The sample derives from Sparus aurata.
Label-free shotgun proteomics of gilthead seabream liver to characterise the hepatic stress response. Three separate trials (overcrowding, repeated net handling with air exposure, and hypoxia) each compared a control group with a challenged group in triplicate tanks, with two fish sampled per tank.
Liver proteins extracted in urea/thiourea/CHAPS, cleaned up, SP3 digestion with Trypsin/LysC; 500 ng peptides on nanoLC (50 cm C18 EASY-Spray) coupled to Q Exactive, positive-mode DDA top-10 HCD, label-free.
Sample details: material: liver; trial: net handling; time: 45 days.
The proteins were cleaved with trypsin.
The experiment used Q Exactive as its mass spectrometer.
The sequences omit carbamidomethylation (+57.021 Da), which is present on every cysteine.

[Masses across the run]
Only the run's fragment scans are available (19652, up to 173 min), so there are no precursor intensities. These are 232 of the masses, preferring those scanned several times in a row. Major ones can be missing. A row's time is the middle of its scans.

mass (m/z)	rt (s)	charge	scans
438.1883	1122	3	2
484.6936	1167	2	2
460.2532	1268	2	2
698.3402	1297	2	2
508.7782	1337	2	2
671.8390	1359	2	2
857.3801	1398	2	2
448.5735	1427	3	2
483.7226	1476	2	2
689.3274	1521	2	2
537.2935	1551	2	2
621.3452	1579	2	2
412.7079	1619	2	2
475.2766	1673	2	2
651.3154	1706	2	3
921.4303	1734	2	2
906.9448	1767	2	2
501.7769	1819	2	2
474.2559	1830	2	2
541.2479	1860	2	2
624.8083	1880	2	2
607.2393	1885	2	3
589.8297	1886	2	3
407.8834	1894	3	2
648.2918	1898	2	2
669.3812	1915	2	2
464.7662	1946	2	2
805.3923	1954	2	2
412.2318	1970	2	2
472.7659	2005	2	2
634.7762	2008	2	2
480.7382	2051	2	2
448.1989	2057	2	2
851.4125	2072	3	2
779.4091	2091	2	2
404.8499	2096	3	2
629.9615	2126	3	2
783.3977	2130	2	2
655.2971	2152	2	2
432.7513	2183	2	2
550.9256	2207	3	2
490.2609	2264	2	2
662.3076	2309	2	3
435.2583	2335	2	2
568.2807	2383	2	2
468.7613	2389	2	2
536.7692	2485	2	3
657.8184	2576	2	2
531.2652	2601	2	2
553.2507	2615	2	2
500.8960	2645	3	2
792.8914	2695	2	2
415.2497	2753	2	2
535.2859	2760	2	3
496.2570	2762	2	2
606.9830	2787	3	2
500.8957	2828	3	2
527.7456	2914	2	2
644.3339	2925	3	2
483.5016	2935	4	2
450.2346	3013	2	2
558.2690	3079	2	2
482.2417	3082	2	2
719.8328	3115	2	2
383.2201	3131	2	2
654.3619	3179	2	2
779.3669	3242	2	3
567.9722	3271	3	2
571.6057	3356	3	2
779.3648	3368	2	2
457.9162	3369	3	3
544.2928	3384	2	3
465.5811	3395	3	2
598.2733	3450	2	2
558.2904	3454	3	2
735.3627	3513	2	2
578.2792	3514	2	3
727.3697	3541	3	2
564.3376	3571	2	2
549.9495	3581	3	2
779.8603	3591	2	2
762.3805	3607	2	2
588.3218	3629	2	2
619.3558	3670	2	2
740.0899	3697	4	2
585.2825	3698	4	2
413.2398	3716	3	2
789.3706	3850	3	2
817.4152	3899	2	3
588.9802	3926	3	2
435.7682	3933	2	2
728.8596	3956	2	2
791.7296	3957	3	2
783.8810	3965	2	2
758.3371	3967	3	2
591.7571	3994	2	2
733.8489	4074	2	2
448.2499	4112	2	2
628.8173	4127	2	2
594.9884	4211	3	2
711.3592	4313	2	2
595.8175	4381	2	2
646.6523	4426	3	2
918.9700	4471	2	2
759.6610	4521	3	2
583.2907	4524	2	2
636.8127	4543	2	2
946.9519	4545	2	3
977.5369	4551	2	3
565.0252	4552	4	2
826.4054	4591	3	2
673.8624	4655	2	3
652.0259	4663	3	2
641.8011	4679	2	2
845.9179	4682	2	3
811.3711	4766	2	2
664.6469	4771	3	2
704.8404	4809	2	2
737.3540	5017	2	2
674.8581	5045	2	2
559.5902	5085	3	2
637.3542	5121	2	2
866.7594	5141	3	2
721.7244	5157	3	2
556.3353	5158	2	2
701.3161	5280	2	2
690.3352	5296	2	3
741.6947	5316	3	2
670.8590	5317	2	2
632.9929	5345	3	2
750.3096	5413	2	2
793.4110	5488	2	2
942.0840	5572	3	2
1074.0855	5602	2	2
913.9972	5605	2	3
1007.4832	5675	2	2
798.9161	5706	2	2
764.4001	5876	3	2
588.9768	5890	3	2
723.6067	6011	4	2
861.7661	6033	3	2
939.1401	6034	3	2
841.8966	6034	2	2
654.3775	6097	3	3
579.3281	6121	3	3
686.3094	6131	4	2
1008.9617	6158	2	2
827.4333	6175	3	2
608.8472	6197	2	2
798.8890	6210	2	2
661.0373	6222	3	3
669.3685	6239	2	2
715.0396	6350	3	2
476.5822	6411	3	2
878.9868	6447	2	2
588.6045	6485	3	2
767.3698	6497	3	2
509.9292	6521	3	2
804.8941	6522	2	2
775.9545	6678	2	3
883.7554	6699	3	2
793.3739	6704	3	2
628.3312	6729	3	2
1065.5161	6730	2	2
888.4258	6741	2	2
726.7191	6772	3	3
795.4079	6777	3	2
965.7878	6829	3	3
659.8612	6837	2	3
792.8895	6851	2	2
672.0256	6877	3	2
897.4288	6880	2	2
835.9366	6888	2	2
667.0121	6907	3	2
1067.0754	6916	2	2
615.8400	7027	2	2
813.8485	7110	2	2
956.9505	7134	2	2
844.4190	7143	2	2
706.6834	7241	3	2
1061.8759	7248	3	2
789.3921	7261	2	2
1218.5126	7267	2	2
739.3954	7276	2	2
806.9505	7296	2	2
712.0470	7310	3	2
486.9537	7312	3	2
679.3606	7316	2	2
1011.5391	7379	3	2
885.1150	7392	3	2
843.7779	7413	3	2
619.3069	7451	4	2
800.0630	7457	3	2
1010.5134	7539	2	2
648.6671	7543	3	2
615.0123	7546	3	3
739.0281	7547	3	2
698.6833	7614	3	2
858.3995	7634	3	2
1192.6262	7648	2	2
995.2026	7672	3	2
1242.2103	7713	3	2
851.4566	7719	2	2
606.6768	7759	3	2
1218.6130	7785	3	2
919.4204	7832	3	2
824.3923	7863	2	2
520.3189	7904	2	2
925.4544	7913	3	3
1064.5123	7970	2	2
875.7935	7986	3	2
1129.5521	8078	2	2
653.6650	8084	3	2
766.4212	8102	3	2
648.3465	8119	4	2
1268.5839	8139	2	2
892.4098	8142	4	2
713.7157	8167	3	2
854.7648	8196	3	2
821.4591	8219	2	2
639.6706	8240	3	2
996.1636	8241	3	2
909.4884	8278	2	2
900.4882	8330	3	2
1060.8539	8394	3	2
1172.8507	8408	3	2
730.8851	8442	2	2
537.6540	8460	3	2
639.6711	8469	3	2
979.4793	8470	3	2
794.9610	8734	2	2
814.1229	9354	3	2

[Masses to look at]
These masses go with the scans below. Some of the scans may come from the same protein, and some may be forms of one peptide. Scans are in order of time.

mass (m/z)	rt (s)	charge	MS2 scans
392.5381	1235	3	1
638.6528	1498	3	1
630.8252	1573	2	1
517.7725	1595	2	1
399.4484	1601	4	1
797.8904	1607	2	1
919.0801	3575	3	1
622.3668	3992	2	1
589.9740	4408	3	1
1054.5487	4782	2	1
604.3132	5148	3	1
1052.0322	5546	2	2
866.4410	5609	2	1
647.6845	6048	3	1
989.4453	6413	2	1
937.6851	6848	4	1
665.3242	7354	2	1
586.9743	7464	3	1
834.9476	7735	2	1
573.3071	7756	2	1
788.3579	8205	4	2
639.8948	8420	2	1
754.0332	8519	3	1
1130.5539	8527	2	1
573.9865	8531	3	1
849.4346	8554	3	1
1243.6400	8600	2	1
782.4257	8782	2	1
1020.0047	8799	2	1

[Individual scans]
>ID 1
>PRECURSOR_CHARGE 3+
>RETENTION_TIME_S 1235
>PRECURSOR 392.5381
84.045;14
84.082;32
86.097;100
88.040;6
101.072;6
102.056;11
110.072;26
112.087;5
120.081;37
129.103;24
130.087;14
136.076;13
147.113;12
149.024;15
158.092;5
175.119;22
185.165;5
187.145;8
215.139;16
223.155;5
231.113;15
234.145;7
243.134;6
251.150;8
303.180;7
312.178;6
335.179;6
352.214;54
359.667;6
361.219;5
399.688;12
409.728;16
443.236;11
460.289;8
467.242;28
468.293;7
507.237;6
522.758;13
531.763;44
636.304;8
Assignment: LEDDSRVVSR
P(correct): 0.99
Peak assignments: 84.045 -> imm E-H2O | 86.097 -> imm L/I | 88.040 -> imm D | 102.056 -> imm E | 112.087 -> imm R-NH3 | 158.092 -> y1-NH3 | 175.119 -> y1 | 215.139 -> a2 | 243.134 -> b2 | 352.214 -> y6++ | 361.219 -> y3 | 399.688 -> b7-NH3++ | 409.728 -> y7++ | 460.289 -> y4 | 467.242 -> y8++ | 522.758 -> y9-H2O++ | 531.763 -> y9++

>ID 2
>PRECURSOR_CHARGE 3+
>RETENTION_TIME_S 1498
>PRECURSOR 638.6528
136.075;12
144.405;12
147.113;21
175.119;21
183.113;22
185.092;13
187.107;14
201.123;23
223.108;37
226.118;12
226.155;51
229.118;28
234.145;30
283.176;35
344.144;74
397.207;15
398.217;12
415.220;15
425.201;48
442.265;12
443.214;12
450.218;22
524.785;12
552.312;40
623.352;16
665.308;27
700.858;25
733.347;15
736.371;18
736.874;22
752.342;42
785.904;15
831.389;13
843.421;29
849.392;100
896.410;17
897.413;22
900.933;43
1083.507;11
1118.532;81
Assignment: LN[Deamidated]DVAGPKPTAPSSQSESK
P(correct): 0.99
Peak assignments: 147.113 -> y1 | 185.092 -> internal PS | 201.123 -> a2 | 226.118 -> internal AGP | 226.155 -> internal PK | 229.118 -> b2 | 234.145 -> y2 | 283.176 -> internal GPK | 344.144 -> b3 | 415.220 -> a4 | 425.201 -> y8++ | 443.214 -> b4 | 450.218 -> y4 | 665.308 -> y6 | 700.858 -> y14++ | 736.371 -> y15++ | 736.874 -> y15++ M+1 | 752.342 -> y7 | 785.904 -> y16++ | 831.389 -> y8-H2O | 843.421 -> y17++ | 849.392 -> y8 | 900.933 -> y18++ | 1118.532 -> y11

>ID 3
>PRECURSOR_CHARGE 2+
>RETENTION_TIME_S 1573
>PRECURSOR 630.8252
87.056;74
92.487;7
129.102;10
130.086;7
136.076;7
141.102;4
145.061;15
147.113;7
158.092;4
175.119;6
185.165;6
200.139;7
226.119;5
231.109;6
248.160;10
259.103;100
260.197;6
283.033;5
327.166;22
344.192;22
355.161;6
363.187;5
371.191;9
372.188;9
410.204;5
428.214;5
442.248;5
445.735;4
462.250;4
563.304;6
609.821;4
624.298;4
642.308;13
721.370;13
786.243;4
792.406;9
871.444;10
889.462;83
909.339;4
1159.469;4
Assignment: SGNIPAGTTVDTK
P(correct): 0.99
Peak assignments: 87.056 -> imm N | 129.102 -> y1-H2O | 130.086 -> y1-NH3 | 145.061 -> b2 | 147.113 -> y1 | 226.119 -> internal PAG | 231.109 -> a3 | 248.160 -> y2 | 259.103 -> b3 | 327.166 -> internal PAGT | 344.192 -> a4 | 355.161 -> b4-NH3 | 363.187 -> y3 | 372.188 -> b4 | 428.214 -> internal PAGTT | 563.304 -> y5 | 721.370 -> y7 | 792.406 -> y8 | 871.444 -> y9-H2O | 889.462 -> y9

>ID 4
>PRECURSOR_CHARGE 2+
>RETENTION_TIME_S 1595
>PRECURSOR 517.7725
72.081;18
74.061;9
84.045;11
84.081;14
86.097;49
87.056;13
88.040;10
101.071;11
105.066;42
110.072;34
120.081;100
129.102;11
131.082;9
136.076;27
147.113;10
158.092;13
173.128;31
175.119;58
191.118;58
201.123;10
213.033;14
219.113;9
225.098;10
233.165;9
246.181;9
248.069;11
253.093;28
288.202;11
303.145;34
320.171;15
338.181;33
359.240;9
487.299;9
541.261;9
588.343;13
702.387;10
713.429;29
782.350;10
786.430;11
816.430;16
Assignment: AFNNTQAIR
P(correct): 0.99
Peak assignments: 74.061 -> imm T | 84.045 -> imm Q-NH3 | 86.097 -> imm L/I | 87.056 -> imm N | 101.071 -> imm Q | 120.081 -> imm F | 158.092 -> y1-NH3 | 175.119 -> y1 | 191.118 -> a2 | 219.113 -> b2 | 288.202 -> y2 | 359.240 -> y3 | 487.299 -> y4 | 588.343 -> y5 | 702.387 -> y6 | 816.430 -> y7

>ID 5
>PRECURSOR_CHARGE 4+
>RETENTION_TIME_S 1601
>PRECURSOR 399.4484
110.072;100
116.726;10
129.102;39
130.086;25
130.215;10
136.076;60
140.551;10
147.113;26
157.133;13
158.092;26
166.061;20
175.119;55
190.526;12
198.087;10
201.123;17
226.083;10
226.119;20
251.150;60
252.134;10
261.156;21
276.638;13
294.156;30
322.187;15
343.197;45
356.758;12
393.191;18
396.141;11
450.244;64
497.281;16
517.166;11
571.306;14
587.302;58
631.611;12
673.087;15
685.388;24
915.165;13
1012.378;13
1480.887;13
Assignment: LHTEGDNQLHQFR
P(correct): 0.90
Peak assignments: 110.072 -> imm H | 158.092 -> y1-NH3 | 175.119 -> y1 | 251.150 -> b2 | 294.156 -> y4++ | 322.187 -> y2 | 450.244 -> y3 | 587.302 -> y4

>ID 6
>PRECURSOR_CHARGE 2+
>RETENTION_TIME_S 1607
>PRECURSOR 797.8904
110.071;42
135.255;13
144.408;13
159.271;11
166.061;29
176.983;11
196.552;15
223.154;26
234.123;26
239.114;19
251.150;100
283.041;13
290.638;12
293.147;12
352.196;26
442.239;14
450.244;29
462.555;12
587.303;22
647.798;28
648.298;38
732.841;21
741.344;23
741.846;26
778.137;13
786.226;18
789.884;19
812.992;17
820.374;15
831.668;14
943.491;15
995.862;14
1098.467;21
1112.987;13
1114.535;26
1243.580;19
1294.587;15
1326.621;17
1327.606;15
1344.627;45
Same neutral mass as scan 5, at another charge and at about the same time. Recurring here: scan 5's b2, y3 and y4.
Assignment: LHTEGDNQLHQFR
P(correct): 0.99
Peak assignments: 110.071 -> imm H | 223.154 -> a2 | 239.114 -> internal HT | 251.150 -> b2 | 352.196 -> b3 | 450.244 -> y3 | 587.303 -> y4 | 741.344 -> y12++ | 741.846 -> y12++ M+1 | 1114.535 -> y9 | 1243.580 -> y10 | 1326.621 -> y11-H2O | 1327.606 -> y11-NH3 | 1344.627 -> y11

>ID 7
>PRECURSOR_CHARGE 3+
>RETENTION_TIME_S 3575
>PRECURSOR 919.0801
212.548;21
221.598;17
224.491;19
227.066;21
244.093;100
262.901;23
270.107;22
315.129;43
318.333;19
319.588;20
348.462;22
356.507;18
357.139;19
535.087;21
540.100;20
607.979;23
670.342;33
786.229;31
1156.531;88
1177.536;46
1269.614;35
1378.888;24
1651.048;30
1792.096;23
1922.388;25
Assignment: DQASPEETSTTAHMLPCTQPAEEPK
P(correct): 0.90
Peak assignments: 227.066 -> b2-NH3 | 244.093 -> b2 | 315.129 -> b3 | 670.342 -> y6 | 1156.531 -> y10 | 1177.536 -> y21++ | 1269.614 -> y11

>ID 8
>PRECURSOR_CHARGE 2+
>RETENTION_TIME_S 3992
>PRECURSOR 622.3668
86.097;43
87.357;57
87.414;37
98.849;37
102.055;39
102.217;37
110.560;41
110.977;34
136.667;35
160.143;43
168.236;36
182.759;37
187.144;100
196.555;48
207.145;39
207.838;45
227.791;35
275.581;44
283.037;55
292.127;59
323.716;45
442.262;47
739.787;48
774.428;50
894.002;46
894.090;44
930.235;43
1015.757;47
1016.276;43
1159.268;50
Assignment: TLAALPTTSLQK
P(correct): 0.60
Peak assignments: 86.097 -> imm L/I | 187.144 -> a2 | 774.428 -> y7

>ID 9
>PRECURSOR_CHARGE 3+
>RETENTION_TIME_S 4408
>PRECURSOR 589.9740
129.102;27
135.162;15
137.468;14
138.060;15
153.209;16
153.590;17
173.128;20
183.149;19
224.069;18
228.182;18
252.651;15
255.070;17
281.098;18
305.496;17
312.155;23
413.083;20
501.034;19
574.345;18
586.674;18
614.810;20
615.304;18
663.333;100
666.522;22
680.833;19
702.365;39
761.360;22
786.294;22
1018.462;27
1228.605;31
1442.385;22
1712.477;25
Assignment: ISELPPINSDHLGGYR
P(correct): 0.90
Peak assignments: 173.128 -> a2 | 312.155 -> b3-H2O | 614.810 -> y11++ | 663.333 -> y12++ | 702.365 -> y6 | 1018.462 -> y9 | 1228.605 -> y11

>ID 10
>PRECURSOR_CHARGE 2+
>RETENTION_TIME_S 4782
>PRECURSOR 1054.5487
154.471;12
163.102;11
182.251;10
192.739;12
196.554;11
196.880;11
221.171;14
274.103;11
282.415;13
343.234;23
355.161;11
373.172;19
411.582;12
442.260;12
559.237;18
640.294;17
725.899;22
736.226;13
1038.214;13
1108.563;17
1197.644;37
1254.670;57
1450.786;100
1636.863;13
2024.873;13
Assignment: VGDTVDAPVGPSSIAAQEAPVK
P(correct): 0.90
Peak assignments: 274.103 -> internal GDT | 343.234 -> y3 | 355.161 -> b4-H2O | 373.172 -> b4 | 640.294 -> b7-H2O | 725.899 -> y15++ | 1197.644 -> y12 | 1254.670 -> y13 | 1450.786 -> y15 | 1636.863 -> y17

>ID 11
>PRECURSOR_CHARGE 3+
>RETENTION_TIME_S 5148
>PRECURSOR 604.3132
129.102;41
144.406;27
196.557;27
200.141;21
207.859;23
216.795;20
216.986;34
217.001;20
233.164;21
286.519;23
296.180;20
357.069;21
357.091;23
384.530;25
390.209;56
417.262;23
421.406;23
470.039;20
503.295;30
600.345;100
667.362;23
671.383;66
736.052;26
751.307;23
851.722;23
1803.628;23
Assignment: KYNIFCNTVAPLAGSR
P(correct): 0.90
Peak assignments: 390.209 -> y4 | 503.295 -> y5 | 600.345 -> y6 | 671.383 -> y7

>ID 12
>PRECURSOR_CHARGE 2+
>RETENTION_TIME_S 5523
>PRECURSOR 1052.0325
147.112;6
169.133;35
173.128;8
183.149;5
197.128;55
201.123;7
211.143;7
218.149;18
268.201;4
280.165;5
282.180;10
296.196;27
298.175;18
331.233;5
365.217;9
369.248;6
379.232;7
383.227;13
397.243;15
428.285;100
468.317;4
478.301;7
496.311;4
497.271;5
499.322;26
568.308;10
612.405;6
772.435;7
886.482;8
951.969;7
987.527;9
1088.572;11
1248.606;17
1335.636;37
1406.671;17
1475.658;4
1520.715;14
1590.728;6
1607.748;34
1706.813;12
Assignment: SLPVVSNASCTTNCLAPLAK
P(correct): 0.99
Peak assignments: 147.112 -> y1 | 169.133 -> internal PV-CO | 173.128 -> a2 | 183.149 -> internal LP-CO | 197.128 -> internal PV | 201.123 -> b2 | 211.143 -> internal LP | 218.149 -> y2 | 280.165 -> b3-H2O | 282.180 -> internal LAP | 296.196 -> internal PVV | 298.175 -> b3 | 331.233 -> y3 | 369.248 -> a4 | 379.232 -> b4-H2O | 383.227 -> internal PVVS | 397.243 -> b4 | 428.285 -> y4 | 468.317 -> a5 | 478.301 -> b5-H2O | 496.311 -> b5 | 497.271 -> internal PVVSN | 499.322 -> y5 | 568.308 -> internal PVVSNA | 612.405 -> y6 | 772.435 -> y7 | 886.482 -> y8 | 951.969 -> y18++ | 987.527 -> y9 | 1088.572 -> y10 | 1248.606 -> y11 | 1335.636 -> y12 | 1406.671 -> y13 | 1520.715 -> y14 | 1590.728 -> y15-NH3 | 1607.748 -> y15 | 1706.813 -> y16

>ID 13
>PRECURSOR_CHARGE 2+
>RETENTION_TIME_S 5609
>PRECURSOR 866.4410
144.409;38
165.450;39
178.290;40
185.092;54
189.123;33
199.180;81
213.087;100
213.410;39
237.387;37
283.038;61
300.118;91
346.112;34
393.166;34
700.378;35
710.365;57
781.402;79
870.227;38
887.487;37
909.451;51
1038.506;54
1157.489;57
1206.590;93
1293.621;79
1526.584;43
Assignment: LIPDSPAEQALMYQR
P(correct): 0.90
Peak assignments: 199.180 -> a2 | 300.118 -> internal PDS | 710.365 -> y5 | 781.402 -> y6 | 909.451 -> y7 | 1038.506 -> y8 | 1206.590 -> y10 | 1293.621 -> y11

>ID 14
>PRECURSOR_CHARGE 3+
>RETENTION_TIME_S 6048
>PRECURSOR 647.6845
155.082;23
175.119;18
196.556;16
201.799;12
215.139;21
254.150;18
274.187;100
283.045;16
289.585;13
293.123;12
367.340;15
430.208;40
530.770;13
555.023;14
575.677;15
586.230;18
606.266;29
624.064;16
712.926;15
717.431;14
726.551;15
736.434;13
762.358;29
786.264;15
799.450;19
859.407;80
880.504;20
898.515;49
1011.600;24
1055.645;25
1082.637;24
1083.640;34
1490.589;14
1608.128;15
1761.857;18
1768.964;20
Assignment: ELGFRPVVLAPGVCGDVR
P(correct): 0.90
Peak assignments: 155.082 -> internal PG | 175.119 -> y1 | 215.139 -> a2 | 254.150 -> internal PGV | 274.187 -> y2 | 430.208 -> y8++ | 586.230 -> internal PGVCGD | 606.266 -> y5 | 762.358 -> y7 | 799.450 -> b7 | 859.407 -> y8 | 880.504 -> b8-H2O | 898.515 -> b8 | 1011.600 -> b9 | 1082.637 -> b10

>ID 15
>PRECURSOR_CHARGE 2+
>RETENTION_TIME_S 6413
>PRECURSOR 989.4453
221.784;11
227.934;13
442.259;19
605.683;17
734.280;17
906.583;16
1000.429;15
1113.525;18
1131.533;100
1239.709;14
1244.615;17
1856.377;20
Assignment: SCSNGDILPGYTDVETHI
P(correct): 0.60
Peak assignments: 734.280 -> b7 | 1113.525 -> y10-H2O | 1131.533 -> y10 | 1244.615 -> y11

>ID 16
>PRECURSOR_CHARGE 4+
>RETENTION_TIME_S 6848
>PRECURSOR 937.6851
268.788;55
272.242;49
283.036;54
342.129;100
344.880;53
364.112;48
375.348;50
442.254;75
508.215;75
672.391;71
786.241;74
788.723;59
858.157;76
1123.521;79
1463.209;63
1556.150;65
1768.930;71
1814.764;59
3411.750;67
Assignment: [Acetyl]-AEHQGKGEMLPEDVGTDDCLTSYTHVYSPDLLK
P(correct): 0.60
Peak assignments: 508.215 -> b4 | 672.391 -> y6 | 1123.521 -> b10

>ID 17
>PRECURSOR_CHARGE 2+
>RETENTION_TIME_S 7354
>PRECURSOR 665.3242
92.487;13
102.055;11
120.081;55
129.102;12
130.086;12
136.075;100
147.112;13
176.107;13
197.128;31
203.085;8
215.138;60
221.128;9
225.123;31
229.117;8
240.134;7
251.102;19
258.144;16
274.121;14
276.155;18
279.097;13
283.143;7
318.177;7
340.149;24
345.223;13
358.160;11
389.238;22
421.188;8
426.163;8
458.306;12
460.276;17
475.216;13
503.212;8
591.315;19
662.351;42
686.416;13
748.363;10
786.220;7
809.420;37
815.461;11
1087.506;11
Assignment: ELDYFAMALEK
P(correct): 0.99
Peak assignments: 102.055 -> a1 | 120.081 -> imm F | 129.102 -> y1-H2O | 130.086 -> y1-NH3 | 136.075 -> imm Y | 147.112 -> y1 | 203.085 -> internal AM | 215.138 -> a2 | 225.123 -> b2-H2O | 229.117 -> internal LD | 251.102 -> internal DY-CO | 258.144 -> y2-H2O | 274.121 -> internal AMA | 276.155 -> y2 | 279.097 -> internal DY | 340.149 -> b3-H2O | 358.160 -> b3 | 389.238 -> y3 | 421.188 -> internal FAMA | 426.163 -> internal DYF | 460.276 -> y4 | 503.212 -> b4-H2O | 591.315 -> y5 | 662.351 -> y6 | 809.420 -> y7 | 1087.506 -> y9

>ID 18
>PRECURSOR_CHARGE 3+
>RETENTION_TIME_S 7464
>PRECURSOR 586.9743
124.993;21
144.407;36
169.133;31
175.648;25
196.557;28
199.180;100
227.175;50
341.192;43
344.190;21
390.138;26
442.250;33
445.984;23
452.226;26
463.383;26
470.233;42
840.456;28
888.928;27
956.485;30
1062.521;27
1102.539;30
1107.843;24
Assignment: IILMDAFDSALVEHGK
P(correct): 0.90
Peak assignments: 199.180 -> a2 | 227.175 -> b2 | 341.192 -> y3 | 452.226 -> y4-H2O | 470.233 -> y4 | 840.456 -> y8

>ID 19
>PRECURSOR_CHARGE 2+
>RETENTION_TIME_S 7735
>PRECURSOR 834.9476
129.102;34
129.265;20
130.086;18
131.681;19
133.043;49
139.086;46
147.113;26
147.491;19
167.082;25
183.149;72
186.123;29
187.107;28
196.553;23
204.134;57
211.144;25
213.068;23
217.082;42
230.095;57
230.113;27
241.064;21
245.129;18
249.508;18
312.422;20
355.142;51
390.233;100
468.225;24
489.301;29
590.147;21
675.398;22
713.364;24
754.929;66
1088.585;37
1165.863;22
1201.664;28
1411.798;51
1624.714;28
Assignment: CPPLLEDELLVSVGK
P(correct): 0.99
Peak assignments: 129.102 -> y1-H2O | 130.086 -> y1-NH3 | 133.043 -> a1 | 147.113 -> y1 | 183.149 -> internal PL-CO | 186.123 -> y2-H2O | 187.107 -> y2-NH3 | 204.134 -> y2 | 211.144 -> internal PL | 230.095 -> a2 | 355.142 -> b3 | 390.233 -> y4 | 468.225 -> b4 | 489.301 -> y5 | 754.929 -> y14++ | 1088.585 -> y10 | 1201.664 -> y11 | 1411.798 -> y13

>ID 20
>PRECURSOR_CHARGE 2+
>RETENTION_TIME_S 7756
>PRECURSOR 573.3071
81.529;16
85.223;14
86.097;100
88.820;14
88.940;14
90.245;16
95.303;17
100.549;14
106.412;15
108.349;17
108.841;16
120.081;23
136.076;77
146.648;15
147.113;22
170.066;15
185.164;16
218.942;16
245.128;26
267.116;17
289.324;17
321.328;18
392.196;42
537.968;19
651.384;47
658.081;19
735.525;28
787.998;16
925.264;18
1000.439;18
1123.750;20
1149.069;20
Assignment: unassigned

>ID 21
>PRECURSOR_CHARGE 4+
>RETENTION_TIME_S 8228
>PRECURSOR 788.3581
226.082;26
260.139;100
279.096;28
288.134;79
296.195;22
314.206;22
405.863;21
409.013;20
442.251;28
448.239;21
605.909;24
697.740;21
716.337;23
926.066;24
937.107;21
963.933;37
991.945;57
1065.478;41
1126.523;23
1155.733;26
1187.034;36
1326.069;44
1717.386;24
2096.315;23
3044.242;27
Assignment: LVTWYDNEFGYSNRVCDLMAHMATKE
P(correct): 0.90
Peak assignments: 296.195 -> b3-H2O | 314.206 -> b3 | 448.239 -> y4 | 716.337 -> y6 | 991.945 -> y17++ | 1065.478 -> y18++ | 1326.069 -> y22++

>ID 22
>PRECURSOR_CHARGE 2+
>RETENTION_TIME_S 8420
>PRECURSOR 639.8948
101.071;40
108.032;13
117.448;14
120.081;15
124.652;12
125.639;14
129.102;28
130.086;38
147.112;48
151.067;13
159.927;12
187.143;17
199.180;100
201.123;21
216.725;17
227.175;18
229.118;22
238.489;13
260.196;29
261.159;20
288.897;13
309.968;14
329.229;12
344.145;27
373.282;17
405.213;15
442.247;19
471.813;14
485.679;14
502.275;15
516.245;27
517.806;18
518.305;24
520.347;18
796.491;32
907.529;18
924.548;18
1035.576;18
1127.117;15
Assignment: LLQQYLFLLK
P(correct): 0.99
Peak assignments: 101.071 -> imm Q | 120.081 -> imm F | 129.102 -> y1-H2O | 130.086 -> y1-NH3 | 147.112 -> y1 | 199.180 -> a2 | 227.175 -> b2 | 260.196 -> y2 | 261.159 -> internal LF | 373.282 -> y3 | 405.213 -> internal QYL | 520.347 -> y4 | 796.491 -> y6 | 907.529 -> y7-NH3 | 924.548 -> y7 | 1035.576 -> y8-NH3

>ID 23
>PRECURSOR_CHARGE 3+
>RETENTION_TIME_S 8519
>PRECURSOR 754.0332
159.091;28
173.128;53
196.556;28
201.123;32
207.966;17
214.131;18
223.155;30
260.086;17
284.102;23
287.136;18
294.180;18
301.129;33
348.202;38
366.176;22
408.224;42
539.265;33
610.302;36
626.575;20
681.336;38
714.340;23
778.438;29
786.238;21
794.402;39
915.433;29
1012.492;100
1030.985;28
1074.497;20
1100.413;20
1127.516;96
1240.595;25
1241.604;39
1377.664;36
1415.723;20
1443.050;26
Assignment: LSGDWNPLHIDPSFAAMGGFK
P(correct): 0.99
Peak assignments: 159.091 -> imm W | 173.128 -> a2 | 201.123 -> b2 | 260.086 -> internal SGD | 294.180 -> y2 | 301.129 -> internal WN | 348.202 -> internal PLH | 366.176 -> internal HID | 408.224 -> y4 | 539.265 -> y5 | 610.302 -> y6 | 681.336 -> y7 | 794.402 -> y15++ | 915.433 -> y9 | 1012.492 -> y10 | 1127.516 -> y11 | 1240.595 -> y12 | 1241.604 -> y12 M+1 | 1377.664 -> y13

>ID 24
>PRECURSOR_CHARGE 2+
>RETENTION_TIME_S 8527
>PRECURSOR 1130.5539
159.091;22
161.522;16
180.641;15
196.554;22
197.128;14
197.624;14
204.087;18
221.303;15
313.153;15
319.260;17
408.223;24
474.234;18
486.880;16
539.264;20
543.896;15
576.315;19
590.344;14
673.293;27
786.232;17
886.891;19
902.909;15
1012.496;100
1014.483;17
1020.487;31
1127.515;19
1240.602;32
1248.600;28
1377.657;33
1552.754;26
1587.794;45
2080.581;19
Same neutral mass as scan 23, at another charge and at about the same time. Shared peaks include scan 23's y4, y5, y10, y11, y12 and y13.
Assignment: LSGDWNPLHIDPSFAAMGGFK
P(correct): 0.90
Peak assignments: 159.091 -> imm W | 408.223 -> y4 | 474.234 -> internal PSFAA | 539.264 -> y5 | 576.315 -> internal PLHID | 673.293 -> b6 | 1012.496 -> y10 | 1020.487 -> b9 | 1127.515 -> y11 | 1240.602 -> y12 | 1248.600 -> b11 | 1377.657 -> y13 | 1587.794 -> y15

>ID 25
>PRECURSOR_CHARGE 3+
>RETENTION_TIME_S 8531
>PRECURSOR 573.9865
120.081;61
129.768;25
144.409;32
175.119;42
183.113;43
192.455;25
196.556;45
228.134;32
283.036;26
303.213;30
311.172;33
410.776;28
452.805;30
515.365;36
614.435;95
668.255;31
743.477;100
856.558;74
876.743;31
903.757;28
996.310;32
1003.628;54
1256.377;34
Assignment: LNTAADMFLEVVLKR
P(correct): 0.99
Peak assignments: 120.081 -> imm F | 175.119 -> y1 | 228.134 -> b2 | 303.213 -> y2 | 311.172 -> b3-H2O | 515.365 -> y4 | 614.435 -> y5 | 743.477 -> y6 | 856.558 -> y7 | 1003.628 -> y8

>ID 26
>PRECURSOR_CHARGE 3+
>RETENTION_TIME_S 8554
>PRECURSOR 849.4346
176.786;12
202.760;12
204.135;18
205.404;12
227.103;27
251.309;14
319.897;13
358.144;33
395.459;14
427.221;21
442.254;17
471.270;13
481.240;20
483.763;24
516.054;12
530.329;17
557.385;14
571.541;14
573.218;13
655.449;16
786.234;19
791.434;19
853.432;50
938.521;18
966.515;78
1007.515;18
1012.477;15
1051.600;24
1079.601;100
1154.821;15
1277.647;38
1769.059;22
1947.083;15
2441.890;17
Assignment: THLRDMVILPEMVGSMVGVYNGK
P(correct): 0.60
Peak assignments: 204.135 -> y2 | 358.144 -> internal PEM | 427.221 -> b7++ | 481.240 -> y4 | 483.763 -> b8++ | 853.432 -> b7 | 938.521 -> a8 | 966.515 -> b8 | 1079.601 -> b9

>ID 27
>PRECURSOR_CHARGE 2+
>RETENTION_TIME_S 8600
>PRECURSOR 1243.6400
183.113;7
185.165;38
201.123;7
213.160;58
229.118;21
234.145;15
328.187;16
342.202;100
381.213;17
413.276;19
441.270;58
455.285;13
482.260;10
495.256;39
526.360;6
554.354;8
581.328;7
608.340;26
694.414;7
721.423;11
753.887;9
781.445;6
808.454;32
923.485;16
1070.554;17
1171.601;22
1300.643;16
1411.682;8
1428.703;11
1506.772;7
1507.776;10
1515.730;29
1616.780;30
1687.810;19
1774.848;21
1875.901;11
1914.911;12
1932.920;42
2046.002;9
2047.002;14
Assignment: LVEVIGTSATSQETFDSLLNFSK
P(correct): 0.99
Peak assignments: 183.113 -> internal SL-H2O | 185.165 -> a2 | 201.123 -> internal SL | 213.160 -> b2 | 229.118 -> internal VE | 234.145 -> y2 | 328.187 -> internal VEV | 342.202 -> b3 | 381.213 -> y3 | 413.276 -> a4 | 441.270 -> b4 | 495.256 -> y4 | 526.360 -> a5 | 554.354 -> b5 | 608.340 -> y5 | 694.414 -> b7-H2O | 721.423 -> y6 | 781.445 -> b8-H2O | 808.454 -> y7 | 923.485 -> y8 | 1070.554 -> y9 | 1171.601 -> y10 | 1300.643 -> y11 | 1411.682 -> y12-NH3 | 1428.703 -> y12 | 1515.730 -> y13 | 1616.780 -> y14 | 1687.810 -> y15 | 1774.848 -> y16 | 1875.901 -> y17 | 1914.911 -> y18-H2O | 1932.920 -> y18 | 2046.002 -> y19 | 2047.002 -> y19 M+1

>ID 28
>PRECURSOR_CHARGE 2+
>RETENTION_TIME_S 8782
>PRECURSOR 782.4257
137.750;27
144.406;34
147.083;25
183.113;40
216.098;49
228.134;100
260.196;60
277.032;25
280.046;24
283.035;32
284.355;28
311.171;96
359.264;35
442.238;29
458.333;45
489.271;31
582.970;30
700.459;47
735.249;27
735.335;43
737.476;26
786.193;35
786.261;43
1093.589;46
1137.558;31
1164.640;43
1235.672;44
Compared with scan 25, the neutral mass is about 156.10 Da lighter. The peaks in common include that scan's b2. Shifted by that mass: scan 25's y4 to 359.264 (y3 here), y5 to 458.333 (y4 here), y7 to 700.459 (y6 here).
Assignment: LNTAADMFLEVVLK
P(correct): 0.99
Peak assignments: 216.098 -> internal NT | 228.134 -> b2 | 260.196 -> y2 | 311.171 -> b3-H2O | 359.264 -> y3 | 458.333 -> y4 | 489.271 -> internal FLEV | 700.459 -> y6 | 1093.589 -> y9 | 1164.640 -> y10 | 1235.672 -> y11

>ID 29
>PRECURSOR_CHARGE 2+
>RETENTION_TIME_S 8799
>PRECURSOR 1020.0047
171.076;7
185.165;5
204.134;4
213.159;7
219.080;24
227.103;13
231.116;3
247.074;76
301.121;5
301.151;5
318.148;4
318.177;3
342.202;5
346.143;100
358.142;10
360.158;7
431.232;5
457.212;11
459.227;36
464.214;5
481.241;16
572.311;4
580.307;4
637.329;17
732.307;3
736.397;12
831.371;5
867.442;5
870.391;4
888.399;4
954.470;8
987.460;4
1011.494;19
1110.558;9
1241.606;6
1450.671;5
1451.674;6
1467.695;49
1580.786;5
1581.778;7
Assignment: DMVILPEMVGSMVGVYNGK
P(correct): 0.99
Peak assignments: 185.165 -> internal VI-CO | 204.134 -> y2 | 213.159 -> internal VI | 219.080 -> a2 | 227.103 -> internal PE | 231.116 -> internal MV | 247.074 -> b2 | 301.151 -> y3-NH3 | 318.148 -> a3 | 318.177 -> y3 | 346.143 -> b3 | 358.142 -> internal PEM | 360.158 -> internal EMV | 431.232 -> a4 | 457.212 -> internal PEMV | 459.227 -> b4 | 464.214 -> y4-NH3 | 481.241 -> y4 | 572.311 -> b5 | 580.307 -> y5 | 637.329 -> y6 | 736.397 -> y7 | 867.442 -> y8 | 954.470 -> y9 | 1011.494 -> y10 | 1110.558 -> y11 | 1241.606 -> y12 | 1450.671 -> y14-NH3 | 1451.674 -> y14-NH3 M+1 | 1467.695 -> y14 | 1580.786 -> y15 | 1581.778 -> y15 M+1

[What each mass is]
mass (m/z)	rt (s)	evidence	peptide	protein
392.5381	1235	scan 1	LEDDSRVVSR	ugl
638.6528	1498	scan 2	LN[Deamidated]DVAGPKPTAPSSQSESK	HDGF
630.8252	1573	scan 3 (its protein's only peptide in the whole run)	SGNIPAGTTVDTK	AGO2 (rests on one peptide)
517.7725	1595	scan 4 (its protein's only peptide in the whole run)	AFNNTQAIR	Cytochrome P450 2K1-like (A0A671X131) (rests on one peptide)
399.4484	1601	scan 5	LHTEGDNQLHQFR	ugl
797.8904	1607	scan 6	LHTEGDNQLHQFR	ugl
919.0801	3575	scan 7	DQASPEETSTTAHMLPCTQPAEEPK	SLC16A2
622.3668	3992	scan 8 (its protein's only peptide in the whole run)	TLAALPTTSLQK (uncertain)	SCRIB, if the peptide is right (rests on one peptide)
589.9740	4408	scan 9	ISELPPINSDHLGGYR	SLC25A12
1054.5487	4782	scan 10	VGDTVDAPVGPSSIAAQEAPVK	EIF4G1
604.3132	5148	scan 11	KYNIFCNTVAPLAGSR	HSD17B4
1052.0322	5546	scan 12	SLPVVSNASCTTNCLAPLAK	GAPDH
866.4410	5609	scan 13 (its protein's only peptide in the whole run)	LIPDSPAEQALMYQR	Glutathione S-transferase rho (A0A671U177) (rests on one peptide)
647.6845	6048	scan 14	ELGFRPVVLAPGVCGDVR	GLYCTK
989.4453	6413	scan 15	SCSNGDILPGYTDVETHI (uncertain)	SLC16A2, if the peptide is right
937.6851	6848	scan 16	[Acetyl]-AEHQGKGEMLPEDVGTDDCLTSYTHVYSPDLLK (uncertain)	DECR2, if the peptide is right
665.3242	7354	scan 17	ELDYFAMALEK	PGK2
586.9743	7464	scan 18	IILMDAFDSALVEHGK	acsl6
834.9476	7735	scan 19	CPPLLEDELLVSVGK	NADP-dependent oxidoreductase domain-containing protein (A0A671V8K8)
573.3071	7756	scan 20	no label	-
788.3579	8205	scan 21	LVTWYDNEFGYSNRVCDLMAHMATKE	GAPDH
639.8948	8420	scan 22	LLQQYLFLLK	PXMP2
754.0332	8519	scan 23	LSGDWNPLHIDPSFAAMGGFK	HSD17B4
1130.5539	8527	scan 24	LSGDWNPLHIDPSFAAMGGFK	HSD17B4
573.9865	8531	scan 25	LNTAADMFLEVVLKR	ugl
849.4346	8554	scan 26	THLRDMVILPEMVGSMVGVYNGK (uncertain)	RPS15, if the peptide is right
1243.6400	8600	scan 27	LVEVIGTSATSQETFDSLLNFSK	HADH
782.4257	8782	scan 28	LNTAADMFLEVVLK	ugl
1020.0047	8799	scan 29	DMVILPEMVGSMVGVYNGK	RPS15

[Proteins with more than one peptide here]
- Scans 1, 5, 6, 25 and 28: 4 peptides of malate synthase (ugl, A0A671VCU3). These scans cover residues 415-427, 500-509 and 536-550 of its 587 residues.
- Scans 11, 23 and 24: 2 peptides of Peroxisomal multifunctional enzyme type 2 (HSD17B4, A0A671UV56). These scans cover residues 182-197 and 506-526 of its 735 residues.
- Scans 12 and 21: 2 peptides of Glyceraldehyde-3-phosphate dehydrogenase (GAPDH, A0A671WIK2). These scans cover residues 141-160 and 308-333 of its 333 residues.